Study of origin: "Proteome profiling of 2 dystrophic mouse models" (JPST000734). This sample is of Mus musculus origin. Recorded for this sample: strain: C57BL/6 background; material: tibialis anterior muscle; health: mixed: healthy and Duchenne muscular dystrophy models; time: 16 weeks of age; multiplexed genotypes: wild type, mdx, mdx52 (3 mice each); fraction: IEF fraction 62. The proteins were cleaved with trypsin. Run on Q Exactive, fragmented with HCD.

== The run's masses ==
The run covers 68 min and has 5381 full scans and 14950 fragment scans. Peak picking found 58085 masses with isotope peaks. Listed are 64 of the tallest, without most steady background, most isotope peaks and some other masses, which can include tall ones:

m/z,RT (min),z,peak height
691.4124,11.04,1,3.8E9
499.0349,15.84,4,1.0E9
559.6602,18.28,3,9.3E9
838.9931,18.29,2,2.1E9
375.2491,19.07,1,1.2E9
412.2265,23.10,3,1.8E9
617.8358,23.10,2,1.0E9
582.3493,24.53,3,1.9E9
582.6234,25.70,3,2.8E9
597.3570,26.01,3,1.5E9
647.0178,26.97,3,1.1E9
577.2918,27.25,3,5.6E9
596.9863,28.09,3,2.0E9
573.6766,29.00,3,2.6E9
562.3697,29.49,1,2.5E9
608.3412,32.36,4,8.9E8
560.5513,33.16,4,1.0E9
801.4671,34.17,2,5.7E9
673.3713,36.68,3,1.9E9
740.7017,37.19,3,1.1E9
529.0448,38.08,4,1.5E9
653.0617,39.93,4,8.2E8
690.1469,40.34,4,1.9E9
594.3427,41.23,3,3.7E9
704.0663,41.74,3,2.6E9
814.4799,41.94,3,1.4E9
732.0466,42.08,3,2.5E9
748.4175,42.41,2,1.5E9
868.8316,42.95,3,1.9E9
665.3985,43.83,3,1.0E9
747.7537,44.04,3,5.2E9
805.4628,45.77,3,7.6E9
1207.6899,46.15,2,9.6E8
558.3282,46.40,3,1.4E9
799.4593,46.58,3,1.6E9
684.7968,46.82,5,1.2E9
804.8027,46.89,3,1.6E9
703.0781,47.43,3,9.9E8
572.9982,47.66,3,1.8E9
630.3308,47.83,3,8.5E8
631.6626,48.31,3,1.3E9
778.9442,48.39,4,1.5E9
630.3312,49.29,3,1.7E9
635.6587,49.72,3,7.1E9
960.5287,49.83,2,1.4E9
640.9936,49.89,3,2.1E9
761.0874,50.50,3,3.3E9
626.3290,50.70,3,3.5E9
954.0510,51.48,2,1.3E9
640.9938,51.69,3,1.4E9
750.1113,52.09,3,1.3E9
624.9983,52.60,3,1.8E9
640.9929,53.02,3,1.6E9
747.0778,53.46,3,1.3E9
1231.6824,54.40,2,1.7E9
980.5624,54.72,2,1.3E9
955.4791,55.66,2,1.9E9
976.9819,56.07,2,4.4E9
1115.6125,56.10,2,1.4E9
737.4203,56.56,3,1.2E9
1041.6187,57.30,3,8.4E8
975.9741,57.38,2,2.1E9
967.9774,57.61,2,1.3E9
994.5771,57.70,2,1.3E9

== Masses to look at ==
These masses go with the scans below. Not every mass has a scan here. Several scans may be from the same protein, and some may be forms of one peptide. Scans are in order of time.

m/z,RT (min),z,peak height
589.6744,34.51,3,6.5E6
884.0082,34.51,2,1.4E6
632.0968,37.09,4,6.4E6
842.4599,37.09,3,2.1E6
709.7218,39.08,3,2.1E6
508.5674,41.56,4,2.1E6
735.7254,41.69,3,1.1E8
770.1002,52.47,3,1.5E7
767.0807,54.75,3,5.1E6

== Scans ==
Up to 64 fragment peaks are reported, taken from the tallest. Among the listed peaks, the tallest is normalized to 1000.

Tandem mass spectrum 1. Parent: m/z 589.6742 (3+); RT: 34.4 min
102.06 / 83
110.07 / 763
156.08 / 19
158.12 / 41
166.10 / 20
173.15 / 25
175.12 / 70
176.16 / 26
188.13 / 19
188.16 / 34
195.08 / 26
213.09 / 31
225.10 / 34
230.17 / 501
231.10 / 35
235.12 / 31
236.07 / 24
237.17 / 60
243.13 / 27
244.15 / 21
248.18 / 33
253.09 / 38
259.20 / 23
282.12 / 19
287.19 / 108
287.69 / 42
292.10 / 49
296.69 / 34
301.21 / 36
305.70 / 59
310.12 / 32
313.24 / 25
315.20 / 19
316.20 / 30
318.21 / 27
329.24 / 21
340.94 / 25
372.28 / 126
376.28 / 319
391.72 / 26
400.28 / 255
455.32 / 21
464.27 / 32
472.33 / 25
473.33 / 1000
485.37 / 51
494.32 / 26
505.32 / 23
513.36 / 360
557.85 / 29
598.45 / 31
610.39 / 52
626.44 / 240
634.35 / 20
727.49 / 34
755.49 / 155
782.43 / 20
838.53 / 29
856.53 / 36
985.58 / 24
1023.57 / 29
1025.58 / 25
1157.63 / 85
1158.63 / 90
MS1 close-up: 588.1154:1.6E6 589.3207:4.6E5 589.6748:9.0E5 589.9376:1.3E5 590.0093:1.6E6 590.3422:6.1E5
Suggested sequence: (tmt)-GIIIETEGDHPK(tmt)
How sure: near certain, 99%
Competing matches: none close
Labelled peaks:
102.06 / 83 Imm-E
110.07 / 763 Imm-H
156.08 / 19 unknown
158.12 / 41 unknown
166.10 / 20 unknown
173.15 / 25 unknown
175.12 / 70 unknown
176.16 / 26 unknown
188.13 / 19 unknown
188.16 / 34 unknown
195.08 / 26 unknown
213.09 / 31 int ET-H2O
225.10 / 34 int DH-CO
230.17 / 501 tag ion
231.10 / 35 int ET
235.12 / 31 int HP
236.07 / 24 unknown
237.17 / 60 y2++
243.13 / 27 int IE
244.15 / 21 unknown
248.18 / 33 unknown
253.09 / 38 int DH
259.20 / 23 a1
282.12 / 19 unknown
287.19 / 108 b1
287.69 / 42 unknown
292.10 / 49 unknown
296.69 / 34 unknown
301.21 / 36 unknown
305.70 / 59 y3++
310.12 / 32 int GDH
313.24 / 25 unknown
315.20 / 19 unknown
316.20 / 30 unknown
318.21 / 27 unknown
329.24 / 21 unknown
340.94 / 25 unknown
372.28 / 126 a2
376.28 / 319 y1
391.72 / 26 y5++
400.28 / 255 b2
455.32 / 21 y2-H2O
464.27 / 32 unknown
472.33 / 25 unknown
473.33 / 1000 y2
485.37 / 51 a3
494.32 / 26 unknown
505.32 / 23 unknown
513.36 / 360 b3
557.85 / 29 unknown
598.45 / 31 a4
610.39 / 52 y3
626.44 / 240 b4
634.35 / 20 unknown
727.49 / 34 a5
755.49 / 155 b5
782.43 / 20 y5
838.53 / 29 b6-H2O
856.53 / 36 b6
985.58 / 24 b7
1023.57 / 29 unknown
1025.58 / 25 unknown
1157.63 / 85 b9
1158.63 / 90 b9 isotope

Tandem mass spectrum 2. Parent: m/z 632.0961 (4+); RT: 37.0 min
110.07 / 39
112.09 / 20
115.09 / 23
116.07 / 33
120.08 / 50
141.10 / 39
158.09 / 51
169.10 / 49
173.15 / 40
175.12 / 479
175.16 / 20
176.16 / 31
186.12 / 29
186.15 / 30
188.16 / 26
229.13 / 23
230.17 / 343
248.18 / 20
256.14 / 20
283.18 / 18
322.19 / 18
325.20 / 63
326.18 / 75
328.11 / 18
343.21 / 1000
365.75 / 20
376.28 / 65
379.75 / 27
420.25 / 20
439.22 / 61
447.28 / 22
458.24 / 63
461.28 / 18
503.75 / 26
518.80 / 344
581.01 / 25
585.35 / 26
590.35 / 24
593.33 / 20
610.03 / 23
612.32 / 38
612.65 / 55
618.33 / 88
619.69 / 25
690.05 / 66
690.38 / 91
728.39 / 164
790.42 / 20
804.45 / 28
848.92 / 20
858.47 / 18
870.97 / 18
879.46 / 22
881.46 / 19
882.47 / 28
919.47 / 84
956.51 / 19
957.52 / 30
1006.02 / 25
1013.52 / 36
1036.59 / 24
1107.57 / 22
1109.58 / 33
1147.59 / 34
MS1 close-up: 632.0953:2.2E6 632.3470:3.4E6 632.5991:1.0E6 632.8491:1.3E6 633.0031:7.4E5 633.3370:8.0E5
Suggested sequence: (tmt)-NGK(tmt)YDLDFK(tmt)SPDDPAR
How sure: very likely, 90%
Competing matches: none close
Labelled peaks:
110.07 / 39 unknown
112.09 / 20 Imm-R-NH3
115.09 / 23 unknown
116.07 / 33 unknown
120.08 / 50 Imm-F
141.10 / 39 int PA-CO
158.09 / 51 y1-NH3
169.10 / 49 int PA
173.15 / 40 unknown
175.12 / 479 y1
175.16 / 20 unknown
176.16 / 31 unknown
186.12 / 29 unknown
186.15 / 30 unknown
188.16 / 26 unknown
229.13 / 23 y2-NH3
230.17 / 343 tag ion
248.18 / 20 unknown
256.14 / 20 unknown
283.18 / 18 unknown
322.19 / 18 unknown
325.20 / 63 y3-H2O
326.18 / 75 y3-NH3
328.11 / 18 int PDD
343.21 / 1000 y3
365.75 / 20 unknown
376.28 / 65 unknown
379.75 / 27 b3++
420.25 / 20 unknown
439.22 / 61 unknown
447.28 / 22 unknown
458.24 / 63 y4
461.28 / 18 b4++
503.75 / 26 unknown
518.80 / 344 b5++
581.01 / 25 unknown
585.35 / 26 unknown
590.35 / 24 b9+++
593.33 / 20 unknown
610.03 / 23 unknown
612.32 / 38 unknown
612.65 / 55 unknown
618.33 / 88 unknown
619.69 / 25 unknown
690.05 / 66 b12+++
690.38 / 91 b12+++ isotope
728.39 / 164 b13+++
790.42 / 20 unknown
804.45 / 28 unknown
848.92 / 20 unknown
858.47 / 18 unknown
870.97 / 18 unknown
879.46 / 22 unknown
881.46 / 19 unknown
882.47 / 28 unknown
919.47 / 84 unknown
956.51 / 19 unknown
957.52 / 30 unknown
1006.02 / 25 unknown
1013.52 / 36 unknown
1036.59 / 24 b5
1107.57 / 22 unknown
1109.58 / 33 unknown
1147.59 / 34 unknown

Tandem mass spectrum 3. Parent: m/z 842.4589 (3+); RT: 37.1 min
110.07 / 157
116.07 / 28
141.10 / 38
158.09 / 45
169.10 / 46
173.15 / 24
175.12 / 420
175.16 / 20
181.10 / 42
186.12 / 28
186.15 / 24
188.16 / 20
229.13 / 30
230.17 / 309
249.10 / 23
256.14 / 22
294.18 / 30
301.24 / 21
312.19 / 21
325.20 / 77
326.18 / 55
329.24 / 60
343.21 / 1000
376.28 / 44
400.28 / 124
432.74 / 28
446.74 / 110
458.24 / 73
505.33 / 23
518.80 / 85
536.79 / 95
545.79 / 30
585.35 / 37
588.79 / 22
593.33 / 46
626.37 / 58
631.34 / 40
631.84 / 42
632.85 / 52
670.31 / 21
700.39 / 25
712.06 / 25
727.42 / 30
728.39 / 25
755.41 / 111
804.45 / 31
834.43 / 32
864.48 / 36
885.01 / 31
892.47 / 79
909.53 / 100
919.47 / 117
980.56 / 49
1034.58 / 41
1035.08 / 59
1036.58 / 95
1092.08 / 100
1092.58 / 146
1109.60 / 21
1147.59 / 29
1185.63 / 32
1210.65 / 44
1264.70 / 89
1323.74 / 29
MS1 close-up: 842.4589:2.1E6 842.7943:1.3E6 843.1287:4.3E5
Same neutral mass as scan 2, at another charge and at about the same time. Shared peaks include scan 2's b5, b5++, y1, y3 and y4.
Suggested sequence: (tmt)-NGK(tmt)YDLDFK(tmt)SPDDPAR
How sure: very likely, 90%
Competing matches: none close
Labelled peaks:
110.07 / 157 unknown
116.07 / 28 unknown
141.10 / 38 int PA-CO
158.09 / 45 y1-NH3
169.10 / 46 int PA
173.15 / 24 unknown
175.12 / 420 y1
175.16 / 20 unknown
181.10 / 42 unknown
186.12 / 28 unknown
186.15 / 24 unknown
188.16 / 20 unknown
229.13 / 30 y2-NH3
230.17 / 309 tag ion
249.10 / 23 unknown
256.14 / 22 unknown
294.18 / 30 unknown
301.24 / 21 unknown
312.19 / 21 unknown
325.20 / 77 y3-H2O
326.18 / 55 y3-NH3
329.24 / 60 unknown
343.21 / 1000 y3
376.28 / 44 unknown
400.28 / 124 unknown
432.74 / 28 unknown
446.74 / 110 unknown
458.24 / 73 y4
505.33 / 23 int FK(tmt)
518.80 / 85 b5++
536.79 / 95 unknown
545.79 / 30 unknown
585.35 / 37 unknown
588.79 / 22 unknown
593.33 / 46 unknown
626.37 / 58 unknown
631.34 / 40 y9++
631.84 / 42 y9++ isotope
632.85 / 52 b7++
670.31 / 21 y6
700.39 / 25 unknown
712.06 / 25 unknown
727.42 / 30 unknown
728.39 / 25 unknown
755.41 / 111 unknown
804.45 / 31 unknown
834.43 / 32 unknown
864.48 / 36 unknown
885.01 / 31 b9++
892.47 / 79 unknown
909.53 / 100 unknown
919.47 / 117 unknown
980.56 / 49 unknown
1034.58 / 41 b12++
1035.08 / 59 b12++ isotope
1036.58 / 95 b5
1092.08 / 100 b13++
1092.58 / 146 b13++ isotope
1109.60 / 21 unknown
1147.59 / 29 unknown
1185.63 / 32 unknown
1210.65 / 44 unknown
1264.70 / 89 b7
1323.74 / 29 unknown

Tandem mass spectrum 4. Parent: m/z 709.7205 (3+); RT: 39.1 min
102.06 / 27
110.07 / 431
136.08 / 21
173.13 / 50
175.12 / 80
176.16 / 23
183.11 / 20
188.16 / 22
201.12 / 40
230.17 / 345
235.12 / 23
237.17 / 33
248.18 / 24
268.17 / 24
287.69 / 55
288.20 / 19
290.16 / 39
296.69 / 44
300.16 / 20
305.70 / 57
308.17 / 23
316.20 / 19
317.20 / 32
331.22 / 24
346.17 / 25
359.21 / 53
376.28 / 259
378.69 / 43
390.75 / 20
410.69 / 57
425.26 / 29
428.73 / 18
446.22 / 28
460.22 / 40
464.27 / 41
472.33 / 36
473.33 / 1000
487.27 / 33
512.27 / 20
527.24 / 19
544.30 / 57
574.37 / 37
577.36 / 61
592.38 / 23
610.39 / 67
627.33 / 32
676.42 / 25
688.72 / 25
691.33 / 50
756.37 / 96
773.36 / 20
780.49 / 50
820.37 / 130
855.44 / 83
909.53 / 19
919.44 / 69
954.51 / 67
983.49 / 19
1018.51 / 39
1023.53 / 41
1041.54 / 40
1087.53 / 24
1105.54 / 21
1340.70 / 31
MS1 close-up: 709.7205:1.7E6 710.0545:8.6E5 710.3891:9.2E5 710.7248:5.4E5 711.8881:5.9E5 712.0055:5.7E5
Suggested sequence: (tmt)-EQGM(ox)EVVSIEGIHPK(tmt)
How sure: near certain, 99%
Competing matches: none close
Labelled peaks:
102.06 / 27 Imm-E
110.07 / 431 Imm-H
136.08 / 21 unknown
173.13 / 50 int SI-CO
175.12 / 80 unknown
176.16 / 23 unknown
183.11 / 20 int SI-H2O
188.16 / 22 unknown
201.12 / 40 int SI
230.17 / 345 tag ion
235.12 / 23 int HP
237.17 / 33 y2++
248.18 / 24 unknown
268.17 / 24 unknown
287.69 / 55 unknown
288.20 / 19 unknown
290.16 / 39 unknown
296.69 / 44 unknown
300.16 / 20 int IEG
305.70 / 57 y3++
308.17 / 23 int GIH
316.20 / 19 unknown
317.20 / 32 unknown
331.22 / 24 a1
346.17 / 25 unknown
359.21 / 53 b1
376.28 / 259 y1
378.69 / 43 unknown
390.75 / 20 y5++
410.69 / 57 unknown
425.26 / 29 unknown
428.73 / 18 unknown
446.22 / 28 unknown
460.22 / 40 unknown
464.27 / 41 unknown
472.33 / 36 unknown
473.33 / 1000 y2
487.27 / 33 b2
512.27 / 20 unknown
527.24 / 19 unknown
544.30 / 57 b3
574.37 / 37 unknown
577.36 / 61 unknown
592.38 / 23 y3-H2O
610.39 / 67 y3
627.33 / 32 b4-CH4SO
676.42 / 25 unknown
688.72 / 25 unknown
691.33 / 50 b4
756.37 / 96 b5-CH4SO
773.36 / 20 unknown
780.49 / 50 y5
820.37 / 130 b5
855.44 / 83 b6-CH4SO
909.53 / 19 y6
919.44 / 69 b6
954.51 / 67 b7-CH4SO
983.49 / 19 unknown
1018.51 / 39 b7
1023.53 / 41 unknown
1041.54 / 40 b8-CH4SO
1087.53 / 24 b8-H2O
1105.54 / 21 b8
1340.70 / 31 b11-CH4SO

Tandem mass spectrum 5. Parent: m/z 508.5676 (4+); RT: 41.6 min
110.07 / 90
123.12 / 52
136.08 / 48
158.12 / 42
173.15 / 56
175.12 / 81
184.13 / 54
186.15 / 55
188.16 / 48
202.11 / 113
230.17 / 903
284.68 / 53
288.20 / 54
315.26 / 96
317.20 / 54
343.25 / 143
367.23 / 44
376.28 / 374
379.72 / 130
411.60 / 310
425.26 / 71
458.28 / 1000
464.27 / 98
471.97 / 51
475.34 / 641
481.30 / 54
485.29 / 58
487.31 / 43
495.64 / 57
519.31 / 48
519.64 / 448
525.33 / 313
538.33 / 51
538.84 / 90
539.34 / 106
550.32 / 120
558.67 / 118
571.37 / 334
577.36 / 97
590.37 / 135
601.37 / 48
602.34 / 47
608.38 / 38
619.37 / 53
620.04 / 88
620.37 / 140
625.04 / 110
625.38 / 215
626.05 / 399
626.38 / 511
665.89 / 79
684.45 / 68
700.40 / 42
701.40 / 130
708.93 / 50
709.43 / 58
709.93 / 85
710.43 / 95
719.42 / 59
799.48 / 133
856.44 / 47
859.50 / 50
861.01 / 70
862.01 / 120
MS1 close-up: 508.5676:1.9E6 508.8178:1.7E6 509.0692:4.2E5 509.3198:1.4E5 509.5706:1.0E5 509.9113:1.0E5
Suggested sequence: (tmt)-IDLLDRK(tmt)EDVK(tmt)
How sure: near certain, 99%
Competing matches: none close
Labelled peaks:
110.07 / 90 unknown
123.12 / 52 unknown
136.08 / 48 unknown
158.12 / 42 unknown
173.15 / 56 unknown
175.12 / 81 unknown
184.13 / 54 unknown
186.15 / 55 unknown
188.16 / 48 unknown
202.11 / 113 unknown
230.17 / 903 tag ion
284.68 / 53 unknown
288.20 / 54 unknown
315.26 / 96 a1
317.20 / 54 unknown
343.25 / 143 b1
367.23 / 44 unknown
376.28 / 374 y1
379.72 / 130 unknown
411.60 / 310 y6+++
425.26 / 71 unknown
458.28 / 1000 b2
464.27 / 98 unknown
471.97 / 51 unknown
475.34 / 641 y2
481.30 / 54 b8+++
485.29 / 58 unknown
487.31 / 43 int K(tmt)E
495.64 / 57 unknown
519.31 / 48 unknown
519.64 / 448 b9+++
525.33 / 313 y9+++
538.33 / 51 unknown
538.84 / 90 y5++
539.34 / 106 y5++ isotope
550.32 / 120 unknown
558.67 / 118 unknown
571.37 / 334 b3
577.36 / 97 unknown
590.37 / 135 y3
601.37 / 48 unknown
602.34 / 47 int K(tmt)ED
608.38 / 38 y6-NH3++
619.37 / 53 unknown
620.04 / 88 unknown
620.37 / 140 unknown
625.04 / 110 unknown
625.38 / 215 unknown
626.05 / 399 unknown
626.38 / 511 unknown
665.89 / 79 y7-NH3++
684.45 / 68 b4
700.40 / 42 unknown
701.40 / 130 y4-H2O
708.93 / 50 unknown
709.43 / 58 unknown
709.93 / 85 unknown
710.43 / 95 unknown
719.42 / 59 y4
799.48 / 133 b5
856.44 / 47 unknown
859.50 / 50 unknown
861.01 / 70 unknown
862.01 / 120 unknown

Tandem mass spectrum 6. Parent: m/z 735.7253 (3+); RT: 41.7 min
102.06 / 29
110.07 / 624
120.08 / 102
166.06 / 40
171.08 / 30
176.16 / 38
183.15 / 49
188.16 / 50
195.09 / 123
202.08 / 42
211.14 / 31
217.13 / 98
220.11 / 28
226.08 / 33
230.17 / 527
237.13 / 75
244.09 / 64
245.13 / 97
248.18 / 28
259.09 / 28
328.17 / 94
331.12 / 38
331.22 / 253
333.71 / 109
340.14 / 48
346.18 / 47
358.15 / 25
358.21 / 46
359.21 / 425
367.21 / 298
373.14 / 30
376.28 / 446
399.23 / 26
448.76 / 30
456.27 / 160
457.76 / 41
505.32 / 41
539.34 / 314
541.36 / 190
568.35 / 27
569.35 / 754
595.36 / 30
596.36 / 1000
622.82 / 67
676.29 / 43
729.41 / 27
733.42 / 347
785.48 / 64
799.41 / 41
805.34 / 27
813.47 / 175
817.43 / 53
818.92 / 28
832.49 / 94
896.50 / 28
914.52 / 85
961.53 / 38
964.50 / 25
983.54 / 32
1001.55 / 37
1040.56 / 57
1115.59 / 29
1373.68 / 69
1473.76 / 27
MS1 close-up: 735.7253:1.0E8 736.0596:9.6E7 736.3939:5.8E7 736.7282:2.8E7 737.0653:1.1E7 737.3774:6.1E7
Suggested sequence: (tmt)-EPLPFTSNEEVHGYK(tmt)
How sure: near certain, 99%
Competing matches: none close
Labelled peaks:
102.06 / 29 Imm-E
110.07 / 624 Imm-H
120.08 / 102 Imm-F
166.06 / 40 unknown
171.08 / 30 unknown
176.16 / 38 unknown
183.15 / 49 int PL-CO
188.16 / 50 unknown
195.09 / 123 int HG
202.08 / 42 int SN
211.14 / 31 int PL
217.13 / 98 int PF-CO
220.11 / 28 unknown
226.08 / 33 int NE-H2O
230.17 / 527 tag ion
237.13 / 75 int VH
244.09 / 64 int NE
245.13 / 97 int PF
248.18 / 28 unknown
259.09 / 28 int EE
328.17 / 94 int PFT-H2O
331.12 / 38 int SNE
331.22 / 253 a1
333.71 / 109 unknown
340.14 / 48 unknown
346.18 / 47 int PFT
358.15 / 25 int HGY
358.21 / 46 unknown
359.21 / 425 b1
367.21 / 298 y4++
373.14 / 30 int NEE
376.28 / 446 y1
399.23 / 26 unknown
448.76 / 30 unknown
456.27 / 160 b2
457.76 / 41 unknown
505.32 / 41 unknown
539.34 / 314 y2
541.36 / 190 a3
568.35 / 27 unknown
569.35 / 754 b3
595.36 / 30 unknown
596.36 / 1000 y3
622.82 / 67 unknown
676.29 / 43 int PFTSNE
729.41 / 27 unknown
733.42 / 347 y4
785.48 / 64 a5
799.41 / 41 unknown
805.34 / 27 unknown
813.47 / 175 b5
817.43 / 53 unknown
818.92 / 28 y12++
832.49 / 94 y5
896.50 / 28 b6-H2O
914.52 / 85 b6
961.53 / 38 y6
964.50 / 25 unknown
983.54 / 32 b7-H2O
1001.55 / 37 b7
1040.56 / 57 unknown
1115.59 / 29 b8
1373.68 / 69 b10
1473.76 / 27 unknown

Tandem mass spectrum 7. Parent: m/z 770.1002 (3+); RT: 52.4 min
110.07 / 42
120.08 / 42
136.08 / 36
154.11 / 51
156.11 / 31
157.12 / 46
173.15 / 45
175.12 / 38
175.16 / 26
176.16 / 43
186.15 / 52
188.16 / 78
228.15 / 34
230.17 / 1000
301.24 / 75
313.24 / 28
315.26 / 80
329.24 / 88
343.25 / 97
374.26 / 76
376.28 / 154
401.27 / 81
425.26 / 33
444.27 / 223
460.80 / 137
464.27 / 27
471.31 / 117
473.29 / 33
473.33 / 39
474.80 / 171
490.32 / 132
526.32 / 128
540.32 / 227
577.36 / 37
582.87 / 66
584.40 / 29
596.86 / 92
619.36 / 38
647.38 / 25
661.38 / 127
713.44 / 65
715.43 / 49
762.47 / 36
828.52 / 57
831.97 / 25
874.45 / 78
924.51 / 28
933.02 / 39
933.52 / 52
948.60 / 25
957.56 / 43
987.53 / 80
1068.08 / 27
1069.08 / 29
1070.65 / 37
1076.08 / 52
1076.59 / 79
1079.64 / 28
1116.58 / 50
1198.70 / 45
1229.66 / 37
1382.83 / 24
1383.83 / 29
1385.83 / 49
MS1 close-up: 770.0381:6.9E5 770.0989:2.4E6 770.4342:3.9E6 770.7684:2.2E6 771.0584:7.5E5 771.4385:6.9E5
Suggested sequence: (tmt)-VDK(tmt)FMIELD(-h2o)GTENK(tmt)
How sure: likely, 75%
Competing matches: (tmt)-VDK(tmt)FMIELDGT(-h2o)ENK(tmt) [long shot, 10%]
Too few site-determining ions to place the modification firmly.
Labelled peaks, assuming the first:
110.07 / 42 unknown
120.08 / 42 Imm-F
136.08 / 36 unknown
154.11 / 51 unknown
156.11 / 31 unknown
157.12 / 46 unknown
173.15 / 45 unknown
175.12 / 38 unknown
175.16 / 26 unknown
176.16 / 43 unknown
186.15 / 52 unknown
188.16 / 78 unknown
228.15 / 34 unknown
230.17 / 1000 tag ion
301.24 / 75 a1
313.24 / 28 unknown
315.26 / 80 unknown
329.24 / 88 b1
343.25 / 97 unknown
374.26 / 76 unknown
376.28 / 154 y1
401.27 / 81 b3++
425.26 / 33 unknown
444.27 / 223 b2
460.80 / 137 unknown
464.27 / 27 unknown
471.31 / 117 unknown
473.29 / 33 y2-NH3
473.33 / 39 unknown
474.80 / 171 b4++
490.32 / 132 y2
526.32 / 128 unknown
540.32 / 227 b5++
577.36 / 37 unknown
582.87 / 66 unknown
584.40 / 29 unknown
596.86 / 92 b6++
619.36 / 38 y3
647.38 / 25 unknown
661.38 / 127 b7++
713.44 / 65 unknown
715.43 / 49 unknown
762.47 / 36 unknown
828.52 / 57 unknown
831.97 / 25 unknown
874.45 / 78 y6
924.51 / 28 unknown
933.02 / 39 y12++
933.52 / 52 y12++ isotope
948.60 / 25 b4
957.56 / 43 unknown
987.53 / 80 y7
1068.08 / 27 unknown
1069.08 / 29 unknown
1070.65 / 37 unknown
1076.08 / 52 unknown
1076.59 / 79 unknown
1079.64 / 28 b5
1116.58 / 50 y8
1198.70 / 45 unknown
1229.66 / 37 y9
1382.83 / 24 unknown
1383.83 / 29 unknown
1385.83 / 49 unknown

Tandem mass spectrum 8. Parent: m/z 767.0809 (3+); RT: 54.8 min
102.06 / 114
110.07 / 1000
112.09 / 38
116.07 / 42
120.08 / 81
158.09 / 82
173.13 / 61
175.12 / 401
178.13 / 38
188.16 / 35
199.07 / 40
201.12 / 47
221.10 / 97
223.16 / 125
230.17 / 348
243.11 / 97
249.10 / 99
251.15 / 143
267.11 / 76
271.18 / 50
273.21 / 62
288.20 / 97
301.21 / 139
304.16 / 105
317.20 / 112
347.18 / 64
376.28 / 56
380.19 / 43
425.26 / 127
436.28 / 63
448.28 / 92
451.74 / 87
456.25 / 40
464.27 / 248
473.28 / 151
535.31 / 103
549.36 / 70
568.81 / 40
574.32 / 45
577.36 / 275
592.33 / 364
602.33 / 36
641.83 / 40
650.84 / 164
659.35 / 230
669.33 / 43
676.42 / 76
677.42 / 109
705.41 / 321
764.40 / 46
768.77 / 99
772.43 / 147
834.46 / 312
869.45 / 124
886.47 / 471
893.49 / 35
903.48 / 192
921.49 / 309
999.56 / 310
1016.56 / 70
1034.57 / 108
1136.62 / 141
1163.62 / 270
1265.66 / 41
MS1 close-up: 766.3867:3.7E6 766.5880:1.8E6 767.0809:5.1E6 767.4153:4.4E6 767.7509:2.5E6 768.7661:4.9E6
Suggested sequence: (tmt)-AFSGLESLEHLNLGENAIR
How sure: near certain, 99%
Competing matches: none close
Labelled peaks:
102.06 / 114 Imm-E
110.07 / 1000 Imm-H
112.09 / 38 Imm-R-NH3
116.07 / 42 unknown
120.08 / 81 Imm-F
158.09 / 82 y1-NH3
173.13 / 61 int SL-CO
175.12 / 401 y1
178.13 / 38 unknown
188.16 / 35 unknown
199.07 / 40 unknown
201.12 / 47 int SL
221.10 / 97 unknown
223.16 / 125 int HL-CO
230.17 / 348 tag ion
243.11 / 97 unknown
249.10 / 99 int EH-H2O
251.15 / 143 int HL
267.11 / 76 int EH
271.18 / 50 y2-NH3
273.21 / 62 a1
288.20 / 97 y2
301.21 / 139 b1
304.16 / 105 unknown
317.20 / 112 unknown
347.18 / 64 unknown
376.28 / 56 unknown
380.19 / 43 int LEH
425.26 / 127 unknown
436.28 / 63 unknown
448.28 / 92 b2
451.74 / 87 unknown
456.25 / 40 y4-NH3
464.27 / 248 unknown
473.28 / 151 y4
535.31 / 103 b3
549.36 / 70 unknown
568.81 / 40 y10++
574.32 / 45 b4-H2O
577.36 / 275 unknown
592.33 / 364 b4
602.33 / 36 y5
641.83 / 40 b10-H2O++
650.84 / 164 b10++
659.35 / 230 y6
669.33 / 43 unknown
676.42 / 76 unknown
677.42 / 109 a5
705.41 / 321 b5
764.40 / 46 b12++
768.77 / 99 unknown
772.43 / 147 y7
834.46 / 312 b6
869.45 / 124 y8-NH3
886.47 / 471 y8
893.49 / 35 a7
903.48 / 192 b7-H2O
921.49 / 309 b7
999.56 / 310 y9
1016.56 / 70 b8-H2O
1034.57 / 108 b8
1136.62 / 141 y10
1163.62 / 270 b9
1265.66 / 41 y11

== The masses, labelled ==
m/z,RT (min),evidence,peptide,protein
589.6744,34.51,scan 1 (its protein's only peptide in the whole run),(tmt)-GIIIETEGDHPK(tmt),Slc8a3 (rests on one peptide)
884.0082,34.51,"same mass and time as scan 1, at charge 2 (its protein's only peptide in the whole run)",(tmt)-GIIIETEGDHPK(tmt),Slc8a3 (rests on one peptide)
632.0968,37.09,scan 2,(tmt)-NGK(tmt)YDLDFK(tmt)SPDDPAR,Eno3
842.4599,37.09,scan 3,(tmt)-NGK(tmt)YDLDFK(tmt)SPDDPAR,Eno3
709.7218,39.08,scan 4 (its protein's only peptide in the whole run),(tmt)-EQGM(ox)EVVSIEGIHPK(tmt),Keap1 (rests on one peptide)
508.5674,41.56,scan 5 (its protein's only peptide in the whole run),(tmt)-IDLLDRK(tmt)EDVK(tmt),Yars1 (rests on one peptide)
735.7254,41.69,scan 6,(tmt)-EPLPFTSNEEVHGYK(tmt),Ttn
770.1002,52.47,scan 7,(tmt)-VDK(tmt)FMIELD(-h2o)GTENK(tmt) (site uncertain),Eno3
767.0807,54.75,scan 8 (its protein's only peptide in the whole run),(tmt)-AFSGLESLEHLNLGENAIR,Lrig1 (rests on one peptide)

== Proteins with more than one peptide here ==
- Scans 2, 3 and 7: 2 peptides of Beta-enolase (Eno3, P21550). These scans cover residues 90-103 and 254-269 of its 434 residues.